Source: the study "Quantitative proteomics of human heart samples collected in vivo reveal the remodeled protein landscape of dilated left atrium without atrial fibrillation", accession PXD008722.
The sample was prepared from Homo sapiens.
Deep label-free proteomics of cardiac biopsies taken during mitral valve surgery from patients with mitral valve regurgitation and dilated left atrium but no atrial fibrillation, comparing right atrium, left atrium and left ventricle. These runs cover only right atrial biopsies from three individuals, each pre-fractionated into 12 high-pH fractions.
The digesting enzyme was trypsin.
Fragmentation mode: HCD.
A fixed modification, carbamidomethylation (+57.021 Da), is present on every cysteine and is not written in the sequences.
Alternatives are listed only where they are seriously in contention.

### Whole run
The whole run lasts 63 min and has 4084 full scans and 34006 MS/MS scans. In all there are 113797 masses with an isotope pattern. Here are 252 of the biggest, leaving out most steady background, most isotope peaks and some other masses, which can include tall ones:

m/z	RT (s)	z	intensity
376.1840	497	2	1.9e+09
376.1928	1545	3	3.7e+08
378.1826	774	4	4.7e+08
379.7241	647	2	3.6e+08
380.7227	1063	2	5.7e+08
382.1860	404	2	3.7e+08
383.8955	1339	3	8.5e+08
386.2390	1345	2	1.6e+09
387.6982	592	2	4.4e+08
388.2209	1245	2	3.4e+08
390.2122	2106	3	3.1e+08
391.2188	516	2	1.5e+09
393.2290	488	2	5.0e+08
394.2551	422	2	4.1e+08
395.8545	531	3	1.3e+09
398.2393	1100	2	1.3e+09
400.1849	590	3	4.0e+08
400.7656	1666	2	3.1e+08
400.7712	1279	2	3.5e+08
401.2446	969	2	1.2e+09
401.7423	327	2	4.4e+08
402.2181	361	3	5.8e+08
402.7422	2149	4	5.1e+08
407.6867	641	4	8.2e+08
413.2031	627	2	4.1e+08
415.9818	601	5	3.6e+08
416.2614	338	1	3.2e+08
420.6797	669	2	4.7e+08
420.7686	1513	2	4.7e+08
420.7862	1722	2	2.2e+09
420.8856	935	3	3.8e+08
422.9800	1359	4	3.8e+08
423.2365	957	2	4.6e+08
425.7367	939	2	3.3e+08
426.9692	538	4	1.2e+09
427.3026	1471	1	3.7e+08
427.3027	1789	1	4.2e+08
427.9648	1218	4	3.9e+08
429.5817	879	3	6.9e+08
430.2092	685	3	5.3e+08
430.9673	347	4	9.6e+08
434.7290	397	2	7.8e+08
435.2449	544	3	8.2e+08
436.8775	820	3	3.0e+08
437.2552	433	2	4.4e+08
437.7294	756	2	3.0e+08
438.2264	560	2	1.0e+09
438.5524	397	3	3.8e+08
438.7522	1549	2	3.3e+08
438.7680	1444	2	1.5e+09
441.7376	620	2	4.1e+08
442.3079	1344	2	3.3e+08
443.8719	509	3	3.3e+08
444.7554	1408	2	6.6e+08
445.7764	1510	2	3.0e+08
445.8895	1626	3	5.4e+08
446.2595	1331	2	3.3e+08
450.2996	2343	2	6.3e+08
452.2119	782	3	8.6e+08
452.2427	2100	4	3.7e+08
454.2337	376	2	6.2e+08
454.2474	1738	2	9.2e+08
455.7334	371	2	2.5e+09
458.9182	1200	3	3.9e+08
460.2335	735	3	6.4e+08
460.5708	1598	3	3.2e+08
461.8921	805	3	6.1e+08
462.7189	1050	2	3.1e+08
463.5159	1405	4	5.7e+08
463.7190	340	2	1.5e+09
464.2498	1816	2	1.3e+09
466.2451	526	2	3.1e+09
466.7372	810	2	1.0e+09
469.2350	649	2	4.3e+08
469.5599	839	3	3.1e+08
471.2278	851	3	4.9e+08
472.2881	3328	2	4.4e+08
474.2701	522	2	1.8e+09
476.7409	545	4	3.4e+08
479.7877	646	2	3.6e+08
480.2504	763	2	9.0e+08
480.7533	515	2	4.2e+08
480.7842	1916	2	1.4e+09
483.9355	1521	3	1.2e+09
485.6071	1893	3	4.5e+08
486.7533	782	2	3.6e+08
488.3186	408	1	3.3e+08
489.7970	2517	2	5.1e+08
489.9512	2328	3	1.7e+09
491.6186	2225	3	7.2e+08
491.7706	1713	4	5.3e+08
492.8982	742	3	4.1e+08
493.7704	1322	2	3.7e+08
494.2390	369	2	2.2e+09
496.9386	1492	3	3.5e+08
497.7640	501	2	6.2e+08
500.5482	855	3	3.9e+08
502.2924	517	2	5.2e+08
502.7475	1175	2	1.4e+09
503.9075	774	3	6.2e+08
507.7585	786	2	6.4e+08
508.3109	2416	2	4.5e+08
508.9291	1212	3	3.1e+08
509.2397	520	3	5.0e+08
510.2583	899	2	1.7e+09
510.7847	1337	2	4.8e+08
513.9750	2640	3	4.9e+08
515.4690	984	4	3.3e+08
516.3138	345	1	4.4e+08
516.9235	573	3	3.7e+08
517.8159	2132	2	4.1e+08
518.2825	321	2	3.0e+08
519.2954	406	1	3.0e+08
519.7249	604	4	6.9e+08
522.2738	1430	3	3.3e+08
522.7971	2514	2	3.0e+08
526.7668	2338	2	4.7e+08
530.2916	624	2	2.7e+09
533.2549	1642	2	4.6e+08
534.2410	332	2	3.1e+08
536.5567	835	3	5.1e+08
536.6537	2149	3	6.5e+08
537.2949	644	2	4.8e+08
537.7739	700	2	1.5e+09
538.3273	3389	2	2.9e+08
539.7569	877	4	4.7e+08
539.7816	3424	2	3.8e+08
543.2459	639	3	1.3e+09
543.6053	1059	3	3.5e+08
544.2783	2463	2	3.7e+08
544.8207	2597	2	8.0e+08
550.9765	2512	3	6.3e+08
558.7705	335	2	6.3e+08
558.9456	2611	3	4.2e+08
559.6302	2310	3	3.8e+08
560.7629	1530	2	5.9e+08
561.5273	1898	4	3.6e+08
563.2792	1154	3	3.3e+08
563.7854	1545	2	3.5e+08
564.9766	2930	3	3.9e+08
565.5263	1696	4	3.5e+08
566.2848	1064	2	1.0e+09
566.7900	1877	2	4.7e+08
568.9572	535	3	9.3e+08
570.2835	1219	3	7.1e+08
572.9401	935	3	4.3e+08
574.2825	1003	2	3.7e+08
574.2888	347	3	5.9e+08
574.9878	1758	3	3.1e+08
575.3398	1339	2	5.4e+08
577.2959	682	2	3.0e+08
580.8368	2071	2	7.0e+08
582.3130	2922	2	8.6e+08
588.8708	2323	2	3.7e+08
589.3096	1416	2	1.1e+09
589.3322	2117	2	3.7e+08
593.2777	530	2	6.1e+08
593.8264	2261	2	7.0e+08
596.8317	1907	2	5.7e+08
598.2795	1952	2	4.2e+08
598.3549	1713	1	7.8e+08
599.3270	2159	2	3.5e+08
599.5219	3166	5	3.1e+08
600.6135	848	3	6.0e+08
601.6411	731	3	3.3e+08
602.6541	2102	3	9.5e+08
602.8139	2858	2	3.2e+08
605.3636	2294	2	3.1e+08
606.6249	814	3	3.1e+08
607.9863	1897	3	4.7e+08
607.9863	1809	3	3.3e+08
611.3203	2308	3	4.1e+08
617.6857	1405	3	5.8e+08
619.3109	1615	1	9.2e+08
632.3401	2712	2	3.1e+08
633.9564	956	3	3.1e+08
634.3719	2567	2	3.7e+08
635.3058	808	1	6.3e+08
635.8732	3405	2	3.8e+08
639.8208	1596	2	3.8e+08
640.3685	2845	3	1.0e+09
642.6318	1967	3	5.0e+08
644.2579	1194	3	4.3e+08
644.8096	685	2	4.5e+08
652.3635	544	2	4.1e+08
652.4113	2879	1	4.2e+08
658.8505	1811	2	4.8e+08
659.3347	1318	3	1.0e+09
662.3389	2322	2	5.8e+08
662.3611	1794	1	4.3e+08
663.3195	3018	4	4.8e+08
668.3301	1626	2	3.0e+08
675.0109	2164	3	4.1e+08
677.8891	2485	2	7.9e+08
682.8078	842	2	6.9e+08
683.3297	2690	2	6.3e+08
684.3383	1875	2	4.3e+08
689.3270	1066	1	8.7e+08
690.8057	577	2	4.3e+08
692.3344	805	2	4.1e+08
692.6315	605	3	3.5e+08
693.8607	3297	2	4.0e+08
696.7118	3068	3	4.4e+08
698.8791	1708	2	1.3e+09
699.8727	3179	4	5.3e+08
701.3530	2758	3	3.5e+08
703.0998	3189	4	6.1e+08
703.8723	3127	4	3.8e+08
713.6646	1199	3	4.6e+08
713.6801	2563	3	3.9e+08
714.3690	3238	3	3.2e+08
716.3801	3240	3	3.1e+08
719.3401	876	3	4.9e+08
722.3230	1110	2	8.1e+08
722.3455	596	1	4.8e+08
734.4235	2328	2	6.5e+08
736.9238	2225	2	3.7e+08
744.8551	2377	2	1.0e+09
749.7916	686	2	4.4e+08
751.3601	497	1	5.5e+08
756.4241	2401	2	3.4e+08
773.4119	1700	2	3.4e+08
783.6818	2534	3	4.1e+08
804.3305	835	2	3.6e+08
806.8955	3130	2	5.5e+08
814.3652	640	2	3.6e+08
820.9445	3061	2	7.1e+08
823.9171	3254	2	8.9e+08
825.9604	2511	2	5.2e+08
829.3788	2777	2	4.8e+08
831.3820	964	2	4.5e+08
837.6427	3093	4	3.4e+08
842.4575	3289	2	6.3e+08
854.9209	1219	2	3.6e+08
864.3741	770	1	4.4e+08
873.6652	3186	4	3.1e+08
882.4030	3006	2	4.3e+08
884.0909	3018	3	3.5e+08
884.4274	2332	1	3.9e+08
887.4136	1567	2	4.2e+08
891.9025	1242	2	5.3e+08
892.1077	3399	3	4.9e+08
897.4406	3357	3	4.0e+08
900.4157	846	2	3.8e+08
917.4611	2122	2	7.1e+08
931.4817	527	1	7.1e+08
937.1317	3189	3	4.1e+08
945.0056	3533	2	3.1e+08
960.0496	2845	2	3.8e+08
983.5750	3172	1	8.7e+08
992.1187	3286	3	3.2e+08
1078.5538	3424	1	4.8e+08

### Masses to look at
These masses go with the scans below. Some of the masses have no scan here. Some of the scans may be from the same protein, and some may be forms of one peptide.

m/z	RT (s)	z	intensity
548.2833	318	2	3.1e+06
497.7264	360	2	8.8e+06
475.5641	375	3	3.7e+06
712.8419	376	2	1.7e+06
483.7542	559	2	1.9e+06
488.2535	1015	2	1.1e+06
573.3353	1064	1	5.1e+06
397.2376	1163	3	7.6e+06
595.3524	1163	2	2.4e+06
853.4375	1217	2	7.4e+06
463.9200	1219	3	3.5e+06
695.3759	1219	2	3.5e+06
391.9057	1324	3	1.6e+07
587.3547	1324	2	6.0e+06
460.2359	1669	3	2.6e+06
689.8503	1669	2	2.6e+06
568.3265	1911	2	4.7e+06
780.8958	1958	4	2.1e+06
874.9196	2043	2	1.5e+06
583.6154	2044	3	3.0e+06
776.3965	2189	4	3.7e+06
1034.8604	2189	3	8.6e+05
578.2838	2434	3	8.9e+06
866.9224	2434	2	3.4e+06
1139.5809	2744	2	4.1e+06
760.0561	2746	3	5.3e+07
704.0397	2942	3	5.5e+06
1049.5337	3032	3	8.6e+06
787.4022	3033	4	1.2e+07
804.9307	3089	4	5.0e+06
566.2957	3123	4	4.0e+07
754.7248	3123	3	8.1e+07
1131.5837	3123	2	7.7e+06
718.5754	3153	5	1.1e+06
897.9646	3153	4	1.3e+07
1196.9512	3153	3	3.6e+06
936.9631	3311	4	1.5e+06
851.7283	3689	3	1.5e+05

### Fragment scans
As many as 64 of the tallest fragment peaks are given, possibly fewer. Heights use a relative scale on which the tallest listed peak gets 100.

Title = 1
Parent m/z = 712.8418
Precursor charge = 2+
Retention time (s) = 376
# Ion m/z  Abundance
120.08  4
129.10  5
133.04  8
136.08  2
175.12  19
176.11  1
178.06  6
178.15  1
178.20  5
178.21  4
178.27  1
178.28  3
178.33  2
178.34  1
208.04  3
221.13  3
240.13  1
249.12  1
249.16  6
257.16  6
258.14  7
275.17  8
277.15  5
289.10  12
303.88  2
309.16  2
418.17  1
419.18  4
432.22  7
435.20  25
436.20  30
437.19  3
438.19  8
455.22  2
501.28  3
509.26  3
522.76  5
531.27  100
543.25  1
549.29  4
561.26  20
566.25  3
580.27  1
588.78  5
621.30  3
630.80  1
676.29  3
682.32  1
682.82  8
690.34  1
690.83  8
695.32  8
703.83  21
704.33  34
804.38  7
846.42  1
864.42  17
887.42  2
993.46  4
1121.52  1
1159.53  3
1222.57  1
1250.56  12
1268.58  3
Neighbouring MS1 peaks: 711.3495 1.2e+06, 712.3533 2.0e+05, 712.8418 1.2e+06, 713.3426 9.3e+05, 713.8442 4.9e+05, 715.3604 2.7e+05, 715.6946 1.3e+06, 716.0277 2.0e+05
Peptide: FTDTRKDEQER
Estimated confidence: confident, 99%
Source protein: Elongation factor 2 (EEF2, P13639)
Ions assigned: {"y1": 175.12, "y3": 432.22, "y4": 561.26, "y5": 676.29, "y6": 804.38, "y8^2": 531.27, "y9^2": 588.78, "b2": 249.12, "b5": 621.30, "b7": 864.42, "b8": 993.46, "b9": 1121.52, "b10": 1250.56, "y4-H2O": 543.25, "y8-NH3^2": 522.76, "y9-NH3": 1159.53, "y9-NH3^2": 580.27, "y10-NH3^2": 630.80, "b7-H2O": 846.42, "a2": 221.13, "a10": 1222.57, "precursor-H2O^2": 703.83, "precursor-NH3^2": 704.33, "int DTRK": 501.28, "F immonium": 120.08}

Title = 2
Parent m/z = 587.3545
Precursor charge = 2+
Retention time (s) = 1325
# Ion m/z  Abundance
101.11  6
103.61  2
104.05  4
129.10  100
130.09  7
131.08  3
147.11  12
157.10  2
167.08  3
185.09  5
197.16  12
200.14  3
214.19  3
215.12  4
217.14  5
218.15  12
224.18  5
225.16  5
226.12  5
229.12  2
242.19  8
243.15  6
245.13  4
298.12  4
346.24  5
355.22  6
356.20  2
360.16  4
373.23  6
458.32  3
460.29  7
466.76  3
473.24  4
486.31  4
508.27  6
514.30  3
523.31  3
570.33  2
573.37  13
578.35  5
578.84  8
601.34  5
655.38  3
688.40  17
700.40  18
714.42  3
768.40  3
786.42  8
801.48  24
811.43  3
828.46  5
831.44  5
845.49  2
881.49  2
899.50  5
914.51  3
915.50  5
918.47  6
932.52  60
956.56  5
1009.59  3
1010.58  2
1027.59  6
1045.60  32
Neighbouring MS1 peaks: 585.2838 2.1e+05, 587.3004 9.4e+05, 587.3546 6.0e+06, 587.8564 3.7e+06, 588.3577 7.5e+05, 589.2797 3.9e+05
Peptide: KLMLDLNKAK
Estimated confidence: confident, 99%
Source protein: Trifunctional enzyme subunit beta, mitochondrial (HADHB, P55084)
Ions assigned: {"y1": 147.11, "y2": 218.15, "y3": 346.24, "y4": 460.29, "y5": 573.37, "y6": 688.40, "y7": 801.48, "y8": 932.52, "y8^2": 466.76, "y9": 1045.60, "y9^2": 523.31, "b2": 242.19, "b3": 373.23, "b4": 486.31, "b5": 601.34, "b6": 714.42, "b7": 828.46, "b8": 956.56, "b9": 1027.59, "b9^2": 514.30, "y1-H2O": 129.10, "y1-NH3": 130.09, "y2-H2O": 200.14, "y8-H2O": 914.51, "y8-NH3": 915.50, "b2-H2O": 224.18, "b2-NH3": 225.16, "b3-H2O": 355.22, "b3-NH3": 356.20, "b7-NH3": 811.43, "b9-H2O": 1009.59, "b9-NH3": 1010.58, "a1": 101.11, "a2": 214.19, "a4": 458.32, "precursor-H2O^2": 578.35, "precursor-NH3^2": 578.84, "int LM-CO": 217.14, "int LD": 229.12, "int NK": 243.15, "int LM": 245.13, "int MLD": 360.16, "int LMLD": 473.24, "M immonium": 104.05}

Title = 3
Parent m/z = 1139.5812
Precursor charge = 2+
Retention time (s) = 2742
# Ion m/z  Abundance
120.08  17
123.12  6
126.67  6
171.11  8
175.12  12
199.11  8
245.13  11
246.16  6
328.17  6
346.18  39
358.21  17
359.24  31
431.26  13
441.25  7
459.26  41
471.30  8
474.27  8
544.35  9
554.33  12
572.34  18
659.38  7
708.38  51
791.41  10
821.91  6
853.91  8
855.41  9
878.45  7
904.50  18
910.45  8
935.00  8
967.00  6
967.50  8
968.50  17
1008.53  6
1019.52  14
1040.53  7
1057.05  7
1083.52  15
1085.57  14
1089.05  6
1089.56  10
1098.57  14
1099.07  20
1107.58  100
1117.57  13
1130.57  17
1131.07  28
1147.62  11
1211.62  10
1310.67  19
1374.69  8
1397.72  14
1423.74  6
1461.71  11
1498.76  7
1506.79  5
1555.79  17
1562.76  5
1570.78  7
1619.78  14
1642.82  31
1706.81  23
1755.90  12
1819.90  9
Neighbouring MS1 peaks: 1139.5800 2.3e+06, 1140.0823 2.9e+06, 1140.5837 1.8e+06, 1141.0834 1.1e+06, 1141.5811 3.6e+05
Peptide: TPFLLSGTSYKDLM[Oxidation]PHDLAR
Estimated confidence: confident, 99%
Source protein: Trifunctional enzyme subunit beta, mitochondrial (HADHB, P55084)
Ions assigned: {"y1": 175.12, "y2": 246.16, "y3": 359.24, "y4": 474.27, "y6": 708.38, "y7": 855.41, "y8": 968.50, "y9": 1083.52, "y10": 1211.62, "y11": 1374.69, "y12": 1461.71, "y13": 1562.76, "y14": 1619.78, "y15": 1706.81, "y15^2": 853.91, "y16": 1819.90, "y16^2": 910.45, "y17^2": 967.00, "y18^2": 1040.53, "y19^2": 1089.05, "b2": 199.11, "b3": 346.18, "b4": 459.26, "b5": 572.34, "b6": 659.38, "b12": 1310.67, "b13": 1423.74, "b14": 1570.78, "y7-CH4SO": 791.41, "y8-CH4SO": 904.50, "y9-CH4SO": 1019.52, "y10-CH4SO": 1147.62, "y12-CH4SO": 1397.72, "y13-CH4SO": 1498.76, "y14-CH4SO": 1555.79, "y15-CH4SO": 1642.82, "y15-CH4SO^2": 821.91, "y16-CH4SO": 1755.90, "y16-CH4SO^2": 878.45, "y17-CH4SO^2": 935.00, "y18-CH4SO^2": 1008.53, "y19-CH4SO^2": 1057.05, "b3-H2O": 328.17, "b4-H2O": 441.25, "b5-H2O": 554.33, "b14-CH4SO": 1506.79, "a2": 171.11, "a4": 431.26, "a5": 544.35, "precursor-CH4SO^2": 1107.58, "precursor-H2O^2": 1130.57, "precursor-NH3^2": 1131.07, "int PF": 245.13, "int PFL": 358.21, "int PFLL": 471.30, "F immonium": 120.08, "y17^2 M+1": 967.50, "y19^2 M+1": 1089.56}

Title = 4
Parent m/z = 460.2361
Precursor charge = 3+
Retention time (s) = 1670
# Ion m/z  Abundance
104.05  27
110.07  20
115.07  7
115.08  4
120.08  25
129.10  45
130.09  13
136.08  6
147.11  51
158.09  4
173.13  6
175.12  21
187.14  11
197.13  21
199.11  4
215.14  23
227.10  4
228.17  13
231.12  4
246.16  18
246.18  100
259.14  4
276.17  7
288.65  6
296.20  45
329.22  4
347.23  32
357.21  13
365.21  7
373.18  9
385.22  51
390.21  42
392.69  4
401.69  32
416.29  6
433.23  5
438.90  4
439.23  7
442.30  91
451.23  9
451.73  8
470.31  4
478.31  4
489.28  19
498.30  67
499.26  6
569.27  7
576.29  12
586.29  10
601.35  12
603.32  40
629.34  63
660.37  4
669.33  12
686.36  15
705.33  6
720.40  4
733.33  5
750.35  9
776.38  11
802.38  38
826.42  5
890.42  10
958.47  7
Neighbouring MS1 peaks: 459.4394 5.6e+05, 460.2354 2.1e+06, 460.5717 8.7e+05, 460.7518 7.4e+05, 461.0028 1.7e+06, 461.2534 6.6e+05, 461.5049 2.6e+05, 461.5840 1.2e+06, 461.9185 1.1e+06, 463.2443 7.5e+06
Peptide: RLDLMM[Oxidation]NVNTR
Estimated confidence: confident, 99%
Source protein: Hydroxysteroid dehydrogenase-like protein 2 (HSDL2, Q6YN16)
Ions assigned: {"y1": 175.12, "y2": 276.17, "y3": 390.21, "y4": 489.28, "y5": 603.32, "y6": 750.35, "b3": 385.22, "b4": 498.30, "b5": 629.34, "b6": 776.38, "b7": 890.42, "y1-NH3": 158.09, "y2-NH3": 259.14, "y3-NH3": 373.18, "y5-NH3": 586.29, "y6-CH4SO": 686.36, "y6-NH3": 733.33, "b7-CH4SO": 826.42, "a4": 470.31, "a5": 601.35, "precursor-CH4SO^3": 438.90, "M immonium": 104.05}
Looks chimeric with: KHVLFGTVGVPEHTYR/4 at m/z 460.75, with y3 439.23, b4 478.31, y4 576.29, y5 705.33, y6 802.38, y8 958.47

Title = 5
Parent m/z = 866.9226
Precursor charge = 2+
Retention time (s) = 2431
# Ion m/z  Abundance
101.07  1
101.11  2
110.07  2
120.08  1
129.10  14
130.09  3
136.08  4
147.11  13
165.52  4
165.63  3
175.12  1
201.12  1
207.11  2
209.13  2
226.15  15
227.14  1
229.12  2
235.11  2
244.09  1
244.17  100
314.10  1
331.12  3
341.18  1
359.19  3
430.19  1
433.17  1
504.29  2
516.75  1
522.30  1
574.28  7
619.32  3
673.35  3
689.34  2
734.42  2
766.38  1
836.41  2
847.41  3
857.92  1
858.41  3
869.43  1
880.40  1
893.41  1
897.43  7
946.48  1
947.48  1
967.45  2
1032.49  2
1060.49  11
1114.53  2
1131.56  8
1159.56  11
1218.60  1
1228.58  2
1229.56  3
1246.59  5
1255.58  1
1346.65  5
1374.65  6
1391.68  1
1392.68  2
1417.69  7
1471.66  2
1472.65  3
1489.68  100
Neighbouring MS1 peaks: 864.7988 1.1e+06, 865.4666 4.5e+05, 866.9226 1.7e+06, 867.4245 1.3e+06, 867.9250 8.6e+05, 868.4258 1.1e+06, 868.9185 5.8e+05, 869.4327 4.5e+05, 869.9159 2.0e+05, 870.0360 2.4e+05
Peptide: AYLRDFMYVSQDPK
Estimated confidence: confident, 99%
Source protein: Trifunctional enzyme subunit beta, mitochondrial (HADHB, P55084)
Ions assigned: {"y1": 147.11, "y2": 244.17, "y3": 359.19, "y5": 574.28, "y6": 673.35, "y7": 836.41, "y8": 967.45, "y9": 1114.53, "y10": 1229.56, "b2": 235.11, "b4": 504.29, "b5": 619.32, "b6": 766.38, "b7": 897.43, "b8": 1060.49, "b9": 1159.56, "b10": 1246.59, "b11": 1374.65, "b12": 1489.68, "y1-H2O": 129.10, "y1-NH3": 130.09, "y2-H2O": 226.15, "y2-NH3": 227.14, "y3-H2O": 341.18, "b7-NH3": 880.40, "b10-H2O": 1228.58, "b12-H2O": 1471.66, "b12-NH3": 1472.65, "a2": 207.11, "a7": 869.43, "a8": 1032.49, "a9": 1131.56, "a10": 1218.60, "a11": 1346.65, "precursor-H2O^2": 857.92, "precursor-NH3^2": 858.41, "int QD": 244.09, "int SQD": 331.12, "int VSQD": 430.19, "Q immonium": 101.07, "K immonium": 101.11, "F immonium": 120.08, "Y immonium": 136.08}

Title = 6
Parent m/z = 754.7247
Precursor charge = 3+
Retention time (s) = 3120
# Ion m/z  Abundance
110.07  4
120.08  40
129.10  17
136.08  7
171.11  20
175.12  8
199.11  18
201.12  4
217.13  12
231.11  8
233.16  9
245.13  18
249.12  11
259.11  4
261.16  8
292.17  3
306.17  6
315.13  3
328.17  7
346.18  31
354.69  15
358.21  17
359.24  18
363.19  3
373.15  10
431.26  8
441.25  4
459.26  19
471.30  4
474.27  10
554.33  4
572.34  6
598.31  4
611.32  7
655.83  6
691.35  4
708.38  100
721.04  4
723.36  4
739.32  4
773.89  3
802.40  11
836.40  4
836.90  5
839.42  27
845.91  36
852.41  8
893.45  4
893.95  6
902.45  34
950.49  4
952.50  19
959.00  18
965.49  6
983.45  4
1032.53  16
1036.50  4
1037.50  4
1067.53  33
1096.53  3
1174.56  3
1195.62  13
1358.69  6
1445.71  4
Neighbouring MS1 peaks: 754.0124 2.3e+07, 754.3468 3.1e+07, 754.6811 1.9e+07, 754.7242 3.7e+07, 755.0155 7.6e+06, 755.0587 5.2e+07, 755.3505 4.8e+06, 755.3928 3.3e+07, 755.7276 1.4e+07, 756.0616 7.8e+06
Relative to scan 3, this peptide measures about 16.00 Da lighter. Recurring here: scan 3's b2, b3, b4, b5, y1, y3, y4 and y6. Shifted by that mass, divided by the ion's charge: that scan's y7 to 839.42, y8 to 952.50, y11 to 1358.69, y12 to 1445.71, y15^2 to 845.91.
Peptide: TPFLLSGTSYKDLMPHDLAR
Estimated confidence: confident, 99%
Source protein: Trifunctional enzyme subunit beta, mitochondrial (HADHB, P55084)
Ions assigned: {"y1": 175.12, "y3": 359.24, "y4": 474.27, "y5": 611.32, "y5^2": 306.17, "y6": 708.38, "y6^2": 354.69, "y7": 839.42, "y8": 952.50, "y11": 1358.69, "y12": 1445.71, "y12^2": 723.36, "y13^2": 773.89, "y14^2": 802.40, "y15^2": 845.91, "y16^2": 902.45, "y17^2": 959.00, "y18^2": 1032.53, "y19^3": 721.04, "b2": 199.11, "b3": 346.18, "b4": 459.26, "b5": 572.34, "b11^2": 598.31, "b12^2": 655.83, "y6-NH3": 691.35, "y15-H2O^2": 836.90, "y16-H2O^2": 893.45, "y16-NH3^2": 893.95, "b3-H2O": 328.17, "b4-H2O": 441.25, "b5-H2O": 554.33, "a2": 171.11, "a4": 431.26, "int LS": 201.12, "int PF-CO": 217.13, "int FL-CO": 233.16, "int PF": 245.13, "int FL": 261.16, "int YK": 292.17, "int PFL": 358.21, "int PFLL": 471.30, "H immonium": 110.07, "F immonium": 120.08, "Y immonium": 136.08}

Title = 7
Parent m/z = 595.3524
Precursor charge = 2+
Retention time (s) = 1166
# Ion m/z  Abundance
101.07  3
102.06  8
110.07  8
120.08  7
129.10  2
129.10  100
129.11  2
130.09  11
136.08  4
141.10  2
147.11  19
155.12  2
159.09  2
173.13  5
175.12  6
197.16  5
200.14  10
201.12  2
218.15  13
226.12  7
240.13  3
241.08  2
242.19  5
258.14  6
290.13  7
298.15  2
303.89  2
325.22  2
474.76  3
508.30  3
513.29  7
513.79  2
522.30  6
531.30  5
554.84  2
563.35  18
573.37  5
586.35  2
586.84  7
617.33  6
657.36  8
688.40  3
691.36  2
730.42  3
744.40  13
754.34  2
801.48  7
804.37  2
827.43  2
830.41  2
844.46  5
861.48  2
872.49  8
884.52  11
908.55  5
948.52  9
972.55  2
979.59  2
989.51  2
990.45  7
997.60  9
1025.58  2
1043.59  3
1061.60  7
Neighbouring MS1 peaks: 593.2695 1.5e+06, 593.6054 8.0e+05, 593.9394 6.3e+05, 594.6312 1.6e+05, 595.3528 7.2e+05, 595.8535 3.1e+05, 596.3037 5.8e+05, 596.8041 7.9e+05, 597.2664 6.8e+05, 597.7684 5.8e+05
Compared with scan 2, the neutral mass is about 16.00 Da heavier. The peaks in common include that scan's b2, y1, y2, y5, y6 and y7. Moved by the same mass: that scan's b5 to 617.33, b6 to 730.42, b7 to 844.46, b8 to 972.55, b9 to 1043.59.
Peptide: KLM[Oxidation]LDLNKAK
Estimated confidence: confident, 99%
Source protein: Trifunctional enzyme subunit beta, mitochondrial (HADHB, P55084)
Ions assigned: {"y1": 147.11, "y2": 218.15, "y5": 573.37, "y6": 688.40, "y7": 801.48, "y8": 948.52, "y8^2": 474.76, "y9": 1061.60, "y9^2": 531.30, "b2": 242.19, "b5": 617.33, "b6": 730.42, "b7": 844.46, "b8": 972.55, "b9": 1043.59, "b9^2": 522.30, "y1-H2O": 129.10, "y1-NH3": 130.09, "y2-H2O": 200.14, "y2-NH3": 201.12, "y8-CH4SO": 884.52, "y9-CH4SO": 997.60, "b3-CH4SO": 325.22, "b7-NH3": 827.43, "b8-CH4SO": 908.55, "b9-CH4SO": 979.59, "b9-H2O": 1025.58, "b9-H2O^2": 513.29, "b9-NH3^2": 513.79, "precursor-CH4SO^2": 563.35, "precursor-H2O^2": 586.35, "precursor-NH3^2": 586.84}

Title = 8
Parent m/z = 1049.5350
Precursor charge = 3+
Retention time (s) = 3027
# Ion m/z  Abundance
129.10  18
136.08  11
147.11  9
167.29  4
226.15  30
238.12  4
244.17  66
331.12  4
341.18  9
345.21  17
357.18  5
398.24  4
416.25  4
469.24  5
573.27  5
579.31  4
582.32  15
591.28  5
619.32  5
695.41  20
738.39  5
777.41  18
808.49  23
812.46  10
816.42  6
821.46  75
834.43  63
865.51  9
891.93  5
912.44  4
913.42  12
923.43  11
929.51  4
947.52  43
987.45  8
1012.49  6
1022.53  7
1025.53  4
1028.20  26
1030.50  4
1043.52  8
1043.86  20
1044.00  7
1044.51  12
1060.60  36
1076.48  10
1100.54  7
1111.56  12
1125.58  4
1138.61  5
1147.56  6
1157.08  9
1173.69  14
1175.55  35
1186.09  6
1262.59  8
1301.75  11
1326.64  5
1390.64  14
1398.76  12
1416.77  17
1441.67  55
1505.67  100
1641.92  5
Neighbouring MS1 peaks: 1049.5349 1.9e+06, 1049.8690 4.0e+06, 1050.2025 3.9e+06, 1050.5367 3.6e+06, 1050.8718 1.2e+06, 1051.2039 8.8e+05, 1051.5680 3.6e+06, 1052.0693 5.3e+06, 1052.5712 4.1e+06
Against scan 5, the neutral mass is about 1413.75 Da heavier. Shared peaks include that scan's b5, y1 and y2.
Peptide: AYLRDFM[Oxidation]YVSQDPKDQLLLGPTYATPK
Estimated confidence: confident, 99%
Source protein: Trifunctional enzyme subunit beta, mitochondrial (HADHB, P55084)
Ions assigned: {"y1": 147.11, "y2": 244.17, "y3": 345.21, "y4": 416.25, "y5": 579.31, "y7": 777.41, "y8": 834.43, "y9": 947.52, "y10": 1060.60, "y11": 1173.69, "y12": 1301.75, "y13": 1416.77, "y15": 1641.92, "y15^2": 821.46, "b5": 619.32, "b7": 913.42, "b8": 1076.48, "b9": 1175.55, "b10": 1262.59, "b11": 1390.64, "b12": 1505.67, "b15^2": 923.43, "b16^2": 987.45, "b17^2": 1044.00, "b18^2": 1100.54, "b19^2": 1157.08, "y1-H2O": 129.10, "y2-H2O": 226.15, "y4-H2O": 398.24, "y8-H2O": 816.42, "y9-H2O": 929.51, "y13-H2O": 1398.76, "y15-H2O^2": 812.46, "b8-CH4SO": 1012.49, "b9-CH4SO": 1111.56, "b11-CH4SO": 1326.64, "b12-CH4SO": 1441.67, "a9": 1147.56, "precursor-CH4SO^3": 1028.20, "precursor-H2O^3": 1043.52, "precursor-NH3^3": 1043.86, "int SQD": 331.12, "int DPK": 341.18, "int DQL": 357.18, "int QDPK": 469.24, "int PKDQL": 582.32, "int PKDQLL": 695.41, "Y immonium": 136.08}

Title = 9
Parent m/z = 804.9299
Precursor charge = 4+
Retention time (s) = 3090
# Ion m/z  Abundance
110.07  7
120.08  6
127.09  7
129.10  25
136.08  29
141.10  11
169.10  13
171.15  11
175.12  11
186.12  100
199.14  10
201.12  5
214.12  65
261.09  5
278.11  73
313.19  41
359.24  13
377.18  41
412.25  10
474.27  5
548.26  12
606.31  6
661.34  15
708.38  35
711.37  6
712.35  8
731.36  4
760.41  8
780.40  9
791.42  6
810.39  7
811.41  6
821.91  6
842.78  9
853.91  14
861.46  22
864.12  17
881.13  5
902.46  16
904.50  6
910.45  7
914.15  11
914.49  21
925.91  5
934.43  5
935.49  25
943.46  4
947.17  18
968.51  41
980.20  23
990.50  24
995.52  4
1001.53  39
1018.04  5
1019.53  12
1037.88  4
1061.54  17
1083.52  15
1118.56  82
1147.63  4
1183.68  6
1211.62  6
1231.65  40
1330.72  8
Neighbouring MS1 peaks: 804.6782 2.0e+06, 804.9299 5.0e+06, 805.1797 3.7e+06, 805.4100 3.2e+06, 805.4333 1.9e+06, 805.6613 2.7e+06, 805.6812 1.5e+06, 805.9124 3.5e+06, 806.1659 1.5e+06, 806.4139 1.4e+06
Peptide: NVVVVDGVRTPFLLSGTSYKDLM[Oxidation]PHDLAR as its M+1 isotope
Estimated confidence: confident, 99%
Source protein: Trifunctional enzyme subunit beta, mitochondrial (HADHB, P55084)
Ions assigned: {"y1": 175.12, "y3": 359.24, "y4": 474.27, "y6": 708.38, "y8": 968.51, "y9": 1083.52, "y10": 1211.62, "y10^2": 606.31, "y12^2": 731.36, "y14^2": 810.39, "y15^2": 853.91, "y16^2": 910.45, "y23^3": 864.12, "y24^3": 902.46, "y25^3": 935.49, "y27^3": 1001.53, "b2": 214.12, "b3": 313.19, "b4": 412.25, "y7-CH4SO": 791.42, "y8-CH4SO": 904.50, "y9-CH4SO": 1019.53, "y10-CH4SO": 1147.63, "y15-CH4SO^2": 821.91, "a2": 186.12, "int VV-CO": 171.15, "int VV": 199.14, "int LS": 201.12, "H immonium": 110.07, "F immonium": 120.08, "Y immonium": 136.08}

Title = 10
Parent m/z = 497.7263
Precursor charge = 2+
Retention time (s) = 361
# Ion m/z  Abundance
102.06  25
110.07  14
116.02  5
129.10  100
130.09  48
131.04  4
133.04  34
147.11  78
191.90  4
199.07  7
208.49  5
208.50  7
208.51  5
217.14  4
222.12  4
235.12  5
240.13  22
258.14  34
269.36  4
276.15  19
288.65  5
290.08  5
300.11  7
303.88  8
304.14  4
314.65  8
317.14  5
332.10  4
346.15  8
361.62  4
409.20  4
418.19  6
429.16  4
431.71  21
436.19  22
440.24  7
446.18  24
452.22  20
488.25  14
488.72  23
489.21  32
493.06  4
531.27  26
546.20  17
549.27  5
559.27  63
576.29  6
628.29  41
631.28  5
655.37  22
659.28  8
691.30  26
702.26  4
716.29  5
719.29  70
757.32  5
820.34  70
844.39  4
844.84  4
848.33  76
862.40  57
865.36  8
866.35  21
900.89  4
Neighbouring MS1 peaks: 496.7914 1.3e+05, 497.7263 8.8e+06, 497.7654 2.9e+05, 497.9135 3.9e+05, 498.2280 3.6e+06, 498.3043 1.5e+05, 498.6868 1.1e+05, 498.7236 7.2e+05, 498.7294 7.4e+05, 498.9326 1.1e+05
Peptide: CRELCEK
Estimated confidence: confident, 99%
Source protein: Stress-induced-phosphoprotein 1 (STIP1, P31948)
Ions assigned: {"y1": 147.11, "y2": 276.15, "y3": 436.19, "y4": 549.27, "b2": 317.14, "b3": 446.18, "b4": 559.27, "b5": 719.29, "b6": 848.33, "y1-H2O": 129.10, "y1-NH3": 130.09, "y2-H2O": 258.14, "y6-NH3^2": 409.20, "b2-NH3": 300.11, "b3-NH3": 429.16, "b5-NH3": 702.26, "a1": 133.04, "a3": 418.19, "a4": 531.27, "a5": 691.30, "a6": 820.34, "precursor-H2O^2": 488.72, "precursor-NH3^2": 489.21, "int CE": 290.08, "E immonium": 102.06}

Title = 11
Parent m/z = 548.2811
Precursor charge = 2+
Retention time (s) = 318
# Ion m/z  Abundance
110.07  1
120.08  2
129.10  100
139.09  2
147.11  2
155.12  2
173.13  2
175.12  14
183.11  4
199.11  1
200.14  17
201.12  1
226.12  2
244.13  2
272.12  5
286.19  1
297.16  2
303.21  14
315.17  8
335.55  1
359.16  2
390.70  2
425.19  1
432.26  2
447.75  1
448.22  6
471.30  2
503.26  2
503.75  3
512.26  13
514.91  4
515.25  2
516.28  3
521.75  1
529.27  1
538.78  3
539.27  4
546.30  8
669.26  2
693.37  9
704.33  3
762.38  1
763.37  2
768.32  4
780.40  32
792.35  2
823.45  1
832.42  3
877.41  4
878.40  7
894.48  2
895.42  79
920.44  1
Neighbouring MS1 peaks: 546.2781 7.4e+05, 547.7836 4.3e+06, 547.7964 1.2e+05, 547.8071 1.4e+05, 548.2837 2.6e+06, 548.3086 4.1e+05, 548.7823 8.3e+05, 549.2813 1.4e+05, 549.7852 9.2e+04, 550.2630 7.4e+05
Peptide: AKKVEDM[Oxidation]MK
Estimated confidence: tentative, 50%
Not ruled out: AKKVEDMM[Oxidation]K (tentative, 40%)
Source protein: Elongation factor 2 (EEF2, P13639)
Ions assigned, taking the likeliest candidate: {"y1": 147.11, "y3": 425.19, "y5": 669.26, "y6": 768.32, "b2": 200.14, "y1-H2O": 129.10, "y6-CH4SO": 704.33, "y7-CH4SO": 832.42, "y7-H2O": 878.40, "y8-H2O^2": 503.75, "b2-NH3": 183.11, "precursor-CH4SO^2": 516.28, "precursor-H2O^2": 539.27}
Looks chimeric with: AKDSFNEKR/2 at m/z 547.78, with y1 175.12, y2 303.21, b3 315.17, y3 432.26, y4 546.30, y5 693.37, y6 780.40, b7 792.35, y7 895.42, b8 920.44

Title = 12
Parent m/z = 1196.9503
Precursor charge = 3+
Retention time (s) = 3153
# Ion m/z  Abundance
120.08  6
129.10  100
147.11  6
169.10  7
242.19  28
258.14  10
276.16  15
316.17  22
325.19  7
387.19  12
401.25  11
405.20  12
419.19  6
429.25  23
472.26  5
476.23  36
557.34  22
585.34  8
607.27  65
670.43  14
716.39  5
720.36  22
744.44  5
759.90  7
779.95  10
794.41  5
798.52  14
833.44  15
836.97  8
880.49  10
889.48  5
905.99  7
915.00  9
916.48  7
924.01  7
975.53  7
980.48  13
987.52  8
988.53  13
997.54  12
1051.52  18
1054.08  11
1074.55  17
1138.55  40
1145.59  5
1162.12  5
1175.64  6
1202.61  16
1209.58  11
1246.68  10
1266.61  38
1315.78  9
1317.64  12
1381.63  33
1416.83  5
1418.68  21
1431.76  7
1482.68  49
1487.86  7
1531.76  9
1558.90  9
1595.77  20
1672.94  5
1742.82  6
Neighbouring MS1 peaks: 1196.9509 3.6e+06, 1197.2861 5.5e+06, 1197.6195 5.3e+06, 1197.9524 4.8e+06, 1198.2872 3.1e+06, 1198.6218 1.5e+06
Peptide: LKPAFIKPYGTVTAANSSFLTDGASAM[Oxidation]LIMAEEK
Estimated confidence: confident, 99%
Source protein: Trifunctional enzyme subunit beta, mitochondrial (HADHB, P55084)
Ions assigned: {"y1": 147.11, "y2": 276.16, "y3": 405.20, "y4": 476.23, "y5": 607.27, "y6": 720.36, "y7": 833.44, "y8": 980.48, "y9": 1051.52, "y10": 1138.55, "y11": 1209.58, "y12": 1266.61, "y13": 1381.63, "y14": 1482.68, "y15": 1595.77, "y16": 1742.82, "b2": 242.19, "b5": 557.34, "b6": 670.43, "b7": 798.52, "b12": 1315.78, "b13": 1416.83, "b14": 1487.86, "b14^2": 744.44, "b15": 1558.90, "b15^2": 779.95, "b16": 1672.94, "b16^2": 836.97, "b17^2": 880.49, "b18^2": 924.01, "b19^2": 997.54, "b20^2": 1054.08, "b22^2": 1162.12, "y1-H2O": 129.10, "y2-H2O": 258.14, "y3-H2O": 387.19, "y8-CH4SO": 916.48, "y9-CH4SO": 987.52, "y10-CH4SO": 1074.55, "y11-CH4SO": 1145.59, "y12-CH4SO": 1202.61, "y13-CH4SO": 1317.64, "y14-CH4SO": 1418.68, "y15-CH4SO": 1531.76, "b18-H2O^2": 915.00, "b19-H2O^2": 988.53, "int PA": 169.10, "int PAF": 316.17, "int PYGT": 419.19, "int PAFI": 429.25, "F immonium": 120.08}

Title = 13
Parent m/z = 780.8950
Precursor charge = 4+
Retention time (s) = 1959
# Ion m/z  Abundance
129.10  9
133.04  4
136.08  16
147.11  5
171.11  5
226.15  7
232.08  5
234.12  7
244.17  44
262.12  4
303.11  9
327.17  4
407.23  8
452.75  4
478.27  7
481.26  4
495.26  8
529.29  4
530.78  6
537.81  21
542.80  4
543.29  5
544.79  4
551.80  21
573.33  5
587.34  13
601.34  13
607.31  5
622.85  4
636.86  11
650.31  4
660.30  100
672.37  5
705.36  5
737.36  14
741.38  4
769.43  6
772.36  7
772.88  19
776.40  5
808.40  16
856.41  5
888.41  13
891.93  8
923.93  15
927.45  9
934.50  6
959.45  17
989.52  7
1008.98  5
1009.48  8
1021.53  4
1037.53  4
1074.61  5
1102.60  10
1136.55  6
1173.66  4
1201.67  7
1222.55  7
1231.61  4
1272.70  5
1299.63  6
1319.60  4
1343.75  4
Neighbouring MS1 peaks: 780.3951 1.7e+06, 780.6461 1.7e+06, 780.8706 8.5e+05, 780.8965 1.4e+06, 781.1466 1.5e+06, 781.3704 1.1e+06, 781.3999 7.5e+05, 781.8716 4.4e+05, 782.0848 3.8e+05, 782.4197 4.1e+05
Peptide: LRKEGGQYGLVAACAAGGQGHAM[Oxidation]IVEAYPK as its M+2 isotope
Estimated confidence: confident, 98%
Source protein: Trifunctional enzyme subunit beta, mitochondrial (HADHB, P55084)
Ions assigned: {"y1": 147.11, "y2": 244.17, "y3": 407.23, "y4": 478.27, "y5": 607.31, "y9": 1037.53, "y11": 1231.61, "y14^2": 737.36, "y15^2": 772.88, "y16^2": 808.40, "y17^2": 888.41, "y18^2": 923.93, "y19^2": 959.45, "y20^2": 1008.98, "b7": 769.43, "b9": 989.52, "b9^2": 495.26, "b10": 1102.60, "b10^2": 551.80, "b11": 1201.67, "b11^2": 601.34, "b12": 1272.70, "b12^2": 636.86, "b13": 1343.75, "b13^2": 672.37, "y1-H2O": 129.10, "y2-H2O": 226.15, "y14-CH4SO^2": 705.36, "y16-CH4SO^2": 776.40, "y17-CH4SO^2": 856.41, "y18-CH4SO^2": 891.93, "y19-CH4SO^2": 927.45, "b10-H2O^2": 542.80, "b10-NH3^2": 543.29, "a11": 1173.66, "int GL": 171.11, "int AC": 232.08, "int AAC": 303.11, "C(cam) immonium": 133.04, "Y immonium": 136.08, "y20^2 M+1": 1009.48}

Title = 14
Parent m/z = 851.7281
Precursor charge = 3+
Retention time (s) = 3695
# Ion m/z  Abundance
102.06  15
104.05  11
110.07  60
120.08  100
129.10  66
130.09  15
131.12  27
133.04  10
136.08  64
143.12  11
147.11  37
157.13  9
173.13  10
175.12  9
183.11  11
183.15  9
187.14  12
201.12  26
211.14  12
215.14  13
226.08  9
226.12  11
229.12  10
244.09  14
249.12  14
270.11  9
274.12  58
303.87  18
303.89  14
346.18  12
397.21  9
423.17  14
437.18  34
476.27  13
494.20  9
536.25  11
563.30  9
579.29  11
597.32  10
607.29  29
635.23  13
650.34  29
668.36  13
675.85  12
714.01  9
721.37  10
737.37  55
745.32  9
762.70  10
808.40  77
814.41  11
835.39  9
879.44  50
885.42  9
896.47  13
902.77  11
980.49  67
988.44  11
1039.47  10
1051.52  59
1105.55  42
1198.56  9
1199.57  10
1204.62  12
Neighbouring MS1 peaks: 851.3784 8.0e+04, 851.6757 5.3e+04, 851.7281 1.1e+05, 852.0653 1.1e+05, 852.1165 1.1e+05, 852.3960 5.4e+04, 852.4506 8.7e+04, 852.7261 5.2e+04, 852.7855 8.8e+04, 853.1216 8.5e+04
Peptide: no reliable match

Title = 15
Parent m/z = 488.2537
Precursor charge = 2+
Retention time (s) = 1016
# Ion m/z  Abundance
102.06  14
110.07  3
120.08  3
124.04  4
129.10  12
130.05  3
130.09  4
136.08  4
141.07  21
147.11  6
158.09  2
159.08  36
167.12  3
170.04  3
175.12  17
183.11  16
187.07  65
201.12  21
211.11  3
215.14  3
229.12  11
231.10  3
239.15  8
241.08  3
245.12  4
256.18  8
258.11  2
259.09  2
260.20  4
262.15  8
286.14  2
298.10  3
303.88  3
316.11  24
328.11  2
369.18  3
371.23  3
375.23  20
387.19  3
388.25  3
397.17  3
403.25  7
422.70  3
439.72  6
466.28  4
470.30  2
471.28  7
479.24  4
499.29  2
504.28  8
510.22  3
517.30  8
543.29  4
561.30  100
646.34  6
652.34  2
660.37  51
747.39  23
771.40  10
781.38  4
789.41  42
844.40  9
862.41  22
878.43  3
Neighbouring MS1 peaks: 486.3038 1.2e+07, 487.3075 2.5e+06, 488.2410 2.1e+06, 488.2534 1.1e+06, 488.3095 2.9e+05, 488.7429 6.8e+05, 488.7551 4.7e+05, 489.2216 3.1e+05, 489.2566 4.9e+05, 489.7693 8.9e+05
Peptide: LDTEEQLK
Estimated confidence: confident, 99%
Source protein: Polyribonucleotide nucleotidyltransferase 1, mitochondrial (PNPT1, Q8TCS8)
Ions assigned: {"y1": 147.11, "y2": 260.20, "y3": 388.25, "y4": 517.30, "y5": 646.34, "y6": 747.39, "y7": 862.41, "b2": 229.12, "y1-H2O": 129.10, "y1-NH3": 130.09, "y3-NH3": 371.23, "y4-H2O": 499.29, "y7-H2O": 844.40, "y7-H2O^2": 422.70, "b2-H2O": 211.11, "a2": 201.12, "E immonium": 102.06}

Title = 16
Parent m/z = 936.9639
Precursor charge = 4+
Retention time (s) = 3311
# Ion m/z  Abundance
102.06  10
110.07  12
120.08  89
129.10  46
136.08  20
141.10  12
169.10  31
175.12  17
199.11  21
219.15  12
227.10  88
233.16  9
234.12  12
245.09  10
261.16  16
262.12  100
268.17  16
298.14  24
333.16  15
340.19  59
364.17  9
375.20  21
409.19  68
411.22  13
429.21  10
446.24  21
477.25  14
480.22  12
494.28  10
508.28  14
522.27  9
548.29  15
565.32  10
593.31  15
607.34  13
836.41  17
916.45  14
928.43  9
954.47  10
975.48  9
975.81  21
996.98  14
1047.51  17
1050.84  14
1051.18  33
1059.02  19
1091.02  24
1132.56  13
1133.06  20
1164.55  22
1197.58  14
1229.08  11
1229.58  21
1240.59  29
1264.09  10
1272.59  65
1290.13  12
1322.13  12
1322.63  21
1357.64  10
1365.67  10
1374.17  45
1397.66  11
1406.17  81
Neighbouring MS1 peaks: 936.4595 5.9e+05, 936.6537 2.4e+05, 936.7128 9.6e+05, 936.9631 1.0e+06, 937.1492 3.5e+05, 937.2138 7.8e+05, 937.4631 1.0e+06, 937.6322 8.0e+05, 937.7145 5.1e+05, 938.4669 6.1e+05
Peptide: FNFLAPELPAVSEFSTSETM[Oxidation]GHSADRLAAAFAVSR as its M+2 isotope
Estimated confidence: fairly confident, 90%
Source protein: Trifunctional enzyme subunit beta, mitochondrial (HADHB, P55084)
Ions assigned: {"y1": 175.12, "y19^2": 996.98, "y20^2": 1047.51, "y21^2": 1091.02, "y22^2": 1164.55, "y23^2": 1229.08, "y24^2": 1272.59, "y25^2": 1322.13, "y26^2": 1357.64, "y27^2": 1406.17, "y28^3": 975.48, "y30^3": 1050.84, "b2": 262.12, "b3": 409.19, "b4": 522.27, "b5": 593.31, "y21-CH4SO^2": 1059.02, "y22-CH4SO^2": 1132.56, "y24-CH4SO^2": 1240.59, "y25-CH4SO^2": 1290.13, "y27-CH4SO^2": 1374.17, "y27-NH3^2": 1397.66, "b2-NH3": 245.09, "a2": 234.12, "a4": 494.28, "a5": 565.32, "int AP-CO": 141.10, "int AP": 169.10, "int PE-CO": 199.11, "int PE": 227.10, "int FL-CO": 233.16, "int FL": 261.16, "int PAV": 268.17, "int APE": 298.14, "int PEL": 340.19, "int NFL": 375.20, "int LAPE": 411.22, "int NFLA": 446.24, "int PELPA": 508.28, "int PELPAV": 607.34, "E immonium": 102.06, "H immonium": 110.07, "F immonium": 120.08, "y28^3 M+1": 975.81, "y30^3 M+1": 1051.18, "y22-CH4SO^2 M+1": 1133.06, "y23^2 M+1": 1229.58, "y25^2 M+1": 1322.63}

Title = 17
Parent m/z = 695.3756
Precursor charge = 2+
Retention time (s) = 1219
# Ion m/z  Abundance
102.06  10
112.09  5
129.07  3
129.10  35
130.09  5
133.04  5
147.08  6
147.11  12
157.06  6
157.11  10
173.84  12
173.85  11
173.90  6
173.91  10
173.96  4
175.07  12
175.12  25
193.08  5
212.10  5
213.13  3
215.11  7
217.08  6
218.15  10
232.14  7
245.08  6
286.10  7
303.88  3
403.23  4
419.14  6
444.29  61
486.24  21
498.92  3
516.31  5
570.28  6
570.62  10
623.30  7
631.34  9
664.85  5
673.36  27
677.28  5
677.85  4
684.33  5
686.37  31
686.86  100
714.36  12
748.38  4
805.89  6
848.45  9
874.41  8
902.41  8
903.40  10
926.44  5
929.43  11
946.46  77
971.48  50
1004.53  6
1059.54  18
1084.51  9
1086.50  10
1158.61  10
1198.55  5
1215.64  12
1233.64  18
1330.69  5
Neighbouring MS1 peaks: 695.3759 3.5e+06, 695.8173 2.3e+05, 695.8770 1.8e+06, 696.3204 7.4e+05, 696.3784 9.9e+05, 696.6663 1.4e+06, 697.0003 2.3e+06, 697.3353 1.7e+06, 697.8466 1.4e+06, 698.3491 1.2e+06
Peptide: RTQGVSTTDLVGR
Estimated confidence: confident, 99%
Source protein: Ethanolamine-phosphate cytidylyltransferase (PCYT2, Q99447)
Ions assigned: {"y1": 175.12, "y2": 232.14, "y4": 444.29, "y8": 848.45, "y10": 1004.53, "y12": 1233.64, "b9": 946.46, "b10": 1059.54, "b11": 1158.61, "y1-H2O": 157.11, "y2-NH3": 215.11, "b9-NH3": 929.43, "precursor-H2O^2": 686.37, "precursor-NH3^2": 686.86, "int TD": 217.08, "R-NH3 immonium": 112.09}
Looks chimeric with: SSEDPNEDIVER/2 at m/z 695.31, with b2 175.07, y3 403.23, b4 419.14, y4 516.31, y5 631.34, y8 971.48, y9 1086.50

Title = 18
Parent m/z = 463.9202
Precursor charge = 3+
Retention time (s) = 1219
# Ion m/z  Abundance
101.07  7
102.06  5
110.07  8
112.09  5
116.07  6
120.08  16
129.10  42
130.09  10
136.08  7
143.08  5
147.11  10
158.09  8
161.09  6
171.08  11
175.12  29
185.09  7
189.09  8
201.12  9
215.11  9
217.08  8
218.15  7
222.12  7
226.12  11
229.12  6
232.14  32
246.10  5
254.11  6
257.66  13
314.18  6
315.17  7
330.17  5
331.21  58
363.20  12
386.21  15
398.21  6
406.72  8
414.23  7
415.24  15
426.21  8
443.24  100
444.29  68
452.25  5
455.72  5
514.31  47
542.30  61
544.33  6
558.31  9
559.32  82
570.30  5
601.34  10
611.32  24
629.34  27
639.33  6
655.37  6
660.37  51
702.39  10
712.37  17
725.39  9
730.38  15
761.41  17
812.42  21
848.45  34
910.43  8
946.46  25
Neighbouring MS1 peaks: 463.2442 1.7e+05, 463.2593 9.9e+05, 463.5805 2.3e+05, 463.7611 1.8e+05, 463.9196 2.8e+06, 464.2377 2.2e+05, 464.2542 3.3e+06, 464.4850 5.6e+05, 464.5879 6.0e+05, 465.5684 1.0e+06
The same neutral mass as scan 17, at another charge and at about the same time. Recurring here: scan 17's b9, y1, y2, y4 and y8.
Peptide: RTQGVSTTDLVGR
Estimated confidence: confident, 99%
Source protein: Ethanolamine-phosphate cytidylyltransferase (PCYT2, Q99447)
Ions assigned: {"y1": 175.12, "y2": 232.14, "y3": 331.21, "y4": 444.29, "y5": 559.32, "y6": 660.37, "y7": 761.41, "y8": 848.45, "b3": 386.21, "b4": 443.24, "b4^2": 222.12, "b5": 542.30, "b6": 629.34, "b6^2": 315.17, "b7": 730.38, "b9": 946.46, "y1-NH3": 158.09, "y2-NH3": 215.11, "y3-NH3": 314.18, "b4-NH3": 426.21, "b6-H2O": 611.32, "b7-H2O": 712.37, "a4": 415.24, "a5": 514.31, "a6": 601.34, "a7": 702.39, "int ST-CO": 161.09, "int ST-H2O": 171.08, "int ST": 189.09, "int DL-CO": 201.12, "int TD": 217.08, "int DL": 229.12, "int TDL": 330.17, "Q immonium": 101.07, "R-NH3 immonium": 112.09}

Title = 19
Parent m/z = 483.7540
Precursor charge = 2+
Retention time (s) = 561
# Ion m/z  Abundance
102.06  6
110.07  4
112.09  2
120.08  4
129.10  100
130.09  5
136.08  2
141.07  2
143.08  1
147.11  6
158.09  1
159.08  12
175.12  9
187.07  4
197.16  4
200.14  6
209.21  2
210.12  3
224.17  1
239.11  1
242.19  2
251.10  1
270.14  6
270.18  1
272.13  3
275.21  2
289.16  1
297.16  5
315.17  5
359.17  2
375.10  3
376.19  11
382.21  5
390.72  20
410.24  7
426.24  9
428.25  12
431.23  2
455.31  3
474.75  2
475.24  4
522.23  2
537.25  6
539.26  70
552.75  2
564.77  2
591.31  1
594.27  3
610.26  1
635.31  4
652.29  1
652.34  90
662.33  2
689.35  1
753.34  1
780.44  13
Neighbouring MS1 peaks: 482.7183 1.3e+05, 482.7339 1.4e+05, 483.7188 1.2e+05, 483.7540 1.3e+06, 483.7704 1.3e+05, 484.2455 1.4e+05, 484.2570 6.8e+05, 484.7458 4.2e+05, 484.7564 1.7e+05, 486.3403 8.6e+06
Peptide: DAKLYSNR
Estimated confidence: confident, 99%
Source protein: Stress-induced-phosphoprotein 1 (STIP1, P31948)
Ions assigned: {"y1": 175.12, "y2": 289.16, "y3": 376.19, "y4": 539.26, "y5": 652.34, "y6": 780.44, "y6^2": 390.72, "y7^2": 426.24, "b2": 187.07, "b3": 315.17, "b4": 428.25, "b5": 591.31, "y1-NH3": 158.09, "y2-NH3": 272.13, "y3-NH3": 359.17, "y4-NH3": 522.23, "y5-NH3": 635.31, "y6-NH3^2": 382.21, "b3-H2O": 297.16, "b4-H2O": 410.24, "a2": 159.08, "precursor-H2O^2": 474.75, "precursor-NH3^2": 475.24, "int AK": 200.14, "int KL": 242.19, "int YS": 251.10, "R-NH3 immonium": 112.09, "Y immonium": 136.08}

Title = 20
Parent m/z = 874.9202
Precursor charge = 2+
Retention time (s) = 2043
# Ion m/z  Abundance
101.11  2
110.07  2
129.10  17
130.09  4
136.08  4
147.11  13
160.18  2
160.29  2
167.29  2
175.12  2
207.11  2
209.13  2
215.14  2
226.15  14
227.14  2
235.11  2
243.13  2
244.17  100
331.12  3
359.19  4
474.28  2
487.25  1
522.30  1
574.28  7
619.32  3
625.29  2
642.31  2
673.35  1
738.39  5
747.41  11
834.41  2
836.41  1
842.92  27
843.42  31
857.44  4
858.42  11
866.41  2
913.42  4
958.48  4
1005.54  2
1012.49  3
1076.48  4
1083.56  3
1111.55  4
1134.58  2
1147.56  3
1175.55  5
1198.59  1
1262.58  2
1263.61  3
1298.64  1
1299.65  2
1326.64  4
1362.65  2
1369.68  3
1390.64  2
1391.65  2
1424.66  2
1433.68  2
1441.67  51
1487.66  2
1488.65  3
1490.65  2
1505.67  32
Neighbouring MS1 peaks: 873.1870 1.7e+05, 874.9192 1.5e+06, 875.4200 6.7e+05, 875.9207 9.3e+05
Compared with scan 5, this peptide measures about 16.00 Da heavier. Recurring here: scan 5's b2, b5, y1, y2, y3, y5, y6 and y7. Shifted by that mass: that scan's b7 to 913.42, b8 to 1076.48, b9 to 1175.55, b10 to 1262.58, b11 to 1390.64.
Peptide: AYLRDFM[Oxidation]YVSQDPK
Estimated confidence: confident, 99%
Source protein: Trifunctional enzyme subunit beta, mitochondrial (HADHB, P55084)
Ions assigned: {"y1": 147.11, "y2": 244.17, "y3": 359.19, "y4": 487.25, "y5": 574.28, "y6": 673.35, "y7": 836.41, "b2": 235.11, "b5": 619.32, "b7": 913.42, "b8": 1076.48, "b9": 1175.55, "b10": 1262.58, "b11": 1390.64, "b12": 1505.67, "y1-H2O": 129.10, "y1-NH3": 130.09, "y2-H2O": 226.15, "y2-NH3": 227.14, "b8-CH4SO": 1012.49, "b9-CH4SO": 1111.55, "b10-CH4SO": 1198.59, "b11-CH4SO": 1326.64, "b12-CH4SO": 1441.67, "b12-H2O": 1487.66, "b12-NH3": 1488.65, "a2": 207.11, "a9": 1147.56, "a11": 1362.65, "precursor-CH4SO^2": 842.92, "precursor-NH3^2": 866.41, "int SQD": 331.12, "K immonium": 101.11, "Y immonium": 136.08, "precursor-CH4SO^2 M+1": 843.42, "b11 M+1": 1391.65}

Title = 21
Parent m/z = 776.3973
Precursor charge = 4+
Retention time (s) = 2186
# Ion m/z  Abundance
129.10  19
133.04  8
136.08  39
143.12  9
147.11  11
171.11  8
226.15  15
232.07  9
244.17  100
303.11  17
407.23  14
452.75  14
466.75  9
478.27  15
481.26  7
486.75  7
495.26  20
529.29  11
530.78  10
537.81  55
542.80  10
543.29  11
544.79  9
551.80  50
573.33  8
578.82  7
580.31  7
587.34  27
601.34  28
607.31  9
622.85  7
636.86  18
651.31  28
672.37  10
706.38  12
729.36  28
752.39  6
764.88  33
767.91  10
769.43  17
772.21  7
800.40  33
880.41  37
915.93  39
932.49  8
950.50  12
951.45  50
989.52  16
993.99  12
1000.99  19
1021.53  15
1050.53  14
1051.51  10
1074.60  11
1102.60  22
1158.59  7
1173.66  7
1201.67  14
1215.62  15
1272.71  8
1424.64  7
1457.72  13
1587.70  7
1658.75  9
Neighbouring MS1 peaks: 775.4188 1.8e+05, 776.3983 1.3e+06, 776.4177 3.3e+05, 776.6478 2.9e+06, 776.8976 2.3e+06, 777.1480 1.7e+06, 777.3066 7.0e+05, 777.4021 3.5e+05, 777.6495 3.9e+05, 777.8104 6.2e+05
Peptide: LRKEGGQYGLVAACAAGGQGHAMIVEAYPK
Estimated confidence: confident, 99%
Source protein: Trifunctional enzyme subunit beta, mitochondrial (HADHB, P55084)
Ions assigned: {"y1": 147.11, "y2": 244.17, "y3": 407.23, "y4": 478.27, "y5": 607.31, "y6": 706.38, "y8": 950.50, "y9": 1021.53, "y10": 1158.59, "y11": 1215.62, "y14": 1457.72, "y14^2": 729.36, "y15^2": 764.88, "y16^2": 800.40, "y17^2": 880.41, "y18^2": 915.93, "y19^2": 951.45, "y20^2": 1000.99, "b7": 769.43, "b8": 932.49, "b8^2": 466.75, "b9": 989.52, "b9^2": 495.26, "b10": 1102.60, "b10^2": 551.80, "b11": 1201.67, "b11^2": 601.34, "b12": 1272.71, "b12^2": 636.86, "b13^2": 672.37, "b14^2": 752.39, "y1-H2O": 129.10, "y2-H2O": 226.15, "b9-NH3^2": 486.75, "b10-H2O^2": 542.80, "b10-NH3^2": 543.29, "a10": 1074.60, "int GL-CO": 143.12, "int GL": 171.11, "int AC": 232.07, "int AAC": 303.11, "C(cam) immonium": 133.04, "Y immonium": 136.08}

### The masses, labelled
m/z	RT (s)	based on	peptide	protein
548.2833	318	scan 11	AKKVEDM[Oxidation]MK (site uncertain)	EEF2
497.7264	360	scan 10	CRELCEK	STIP1
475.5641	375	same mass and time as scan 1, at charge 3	FTDTRKDEQER	EEF2
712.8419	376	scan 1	FTDTRKDEQER	EEF2
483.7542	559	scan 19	DAKLYSNR	STIP1
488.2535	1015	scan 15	LDTEEQLK	PNPT1
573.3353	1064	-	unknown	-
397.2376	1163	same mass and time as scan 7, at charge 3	KLM[Oxidation]LDLNKAK	HADHB
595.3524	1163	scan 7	KLM[Oxidation]LDLNKAK	HADHB
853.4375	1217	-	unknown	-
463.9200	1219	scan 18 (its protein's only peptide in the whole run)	RTQGVSTTDLVGR	PCYT2 (rests on one peptide)
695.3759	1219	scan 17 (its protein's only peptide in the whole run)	RTQGVSTTDLVGR	PCYT2 (rests on one peptide)
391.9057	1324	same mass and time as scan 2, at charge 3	KLMLDLNKAK	HADHB
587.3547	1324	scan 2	KLMLDLNKAK	HADHB
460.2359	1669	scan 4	RLDLMM[Oxidation]NVNTR	HSDL2
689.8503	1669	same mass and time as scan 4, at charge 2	RLDLMM[Oxidation]NVNTR	HSDL2
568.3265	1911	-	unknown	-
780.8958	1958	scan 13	LRKEGGQYGLVAACAAGGQGHAM[Oxidation]IVEAYPK as its M+2 isotope	HADHB
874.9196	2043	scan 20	AYLRDFM[Oxidation]YVSQDPK	HADHB
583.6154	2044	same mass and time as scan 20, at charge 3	AYLRDFM[Oxidation]YVSQDPK	HADHB
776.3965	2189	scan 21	LRKEGGQYGLVAACAAGGQGHAMIVEAYPK	HADHB
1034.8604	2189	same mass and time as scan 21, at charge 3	LRKEGGQYGLVAACAAGGQGHAMIVEAYPK	HADHB
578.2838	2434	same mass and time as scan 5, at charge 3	AYLRDFMYVSQDPK	HADHB
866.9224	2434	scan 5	AYLRDFMYVSQDPK	HADHB
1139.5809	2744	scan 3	TPFLLSGTSYKDLM[Oxidation]PHDLAR	HADHB
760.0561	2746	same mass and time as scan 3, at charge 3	TPFLLSGTSYKDLM[Oxidation]PHDLAR	HADHB
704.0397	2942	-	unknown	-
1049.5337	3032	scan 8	AYLRDFM[Oxidation]YVSQDPKDQLLLGPTYATPK	HADHB
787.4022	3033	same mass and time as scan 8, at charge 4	AYLRDFM[Oxidation]YVSQDPKDQLLLGPTYATPK	HADHB
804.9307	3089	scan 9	NVVVVDGVRTPFLLSGTSYKDLM[Oxidation]PHDLAR as its M+1 isotope	HADHB
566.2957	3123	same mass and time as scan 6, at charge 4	TPFLLSGTSYKDLMPHDLAR	HADHB
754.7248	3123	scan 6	TPFLLSGTSYKDLMPHDLAR	HADHB
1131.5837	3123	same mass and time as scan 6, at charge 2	TPFLLSGTSYKDLMPHDLAR	HADHB
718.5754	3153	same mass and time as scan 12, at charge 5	LKPAFIKPYGTVTAANSSFLTDGASAM[Oxidation]LIMAEEK	HADHB
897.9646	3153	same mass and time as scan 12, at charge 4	LKPAFIKPYGTVTAANSSFLTDGASAM[Oxidation]LIMAEEK	HADHB
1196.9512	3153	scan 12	LKPAFIKPYGTVTAANSSFLTDGASAM[Oxidation]LIMAEEK	HADHB
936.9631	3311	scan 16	FNFLAPELPAVSEFSTSETM[Oxidation]GHSADRLAAAFAVSR as its M+2 isotope	HADHB
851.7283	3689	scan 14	unknown	-

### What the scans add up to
- Scans 1 and 11: 2 peptides of Elongation factor 2 (EEF2, P13639). These scans cover residues 56-66 and 250-258 of its 858 residues.
- Scans 2, 3, 5, 6, 7, 8, 9, 12, 13, 16, 20 and 21: 8 peptides of Trifunctional enzyme subunit beta, mitochondrial (HADHB, P55084). These scans cover residues 53-81, 181-190, 204-238, 292-325, 335-361 and 445-474 of its 474 residues.
- Scans 10 and 19: 2 peptides of Stress-induced-phosphoprotein 1 (STIP1, P31948). These scans cover residues 278-284 and 393-400 of its 543 residues.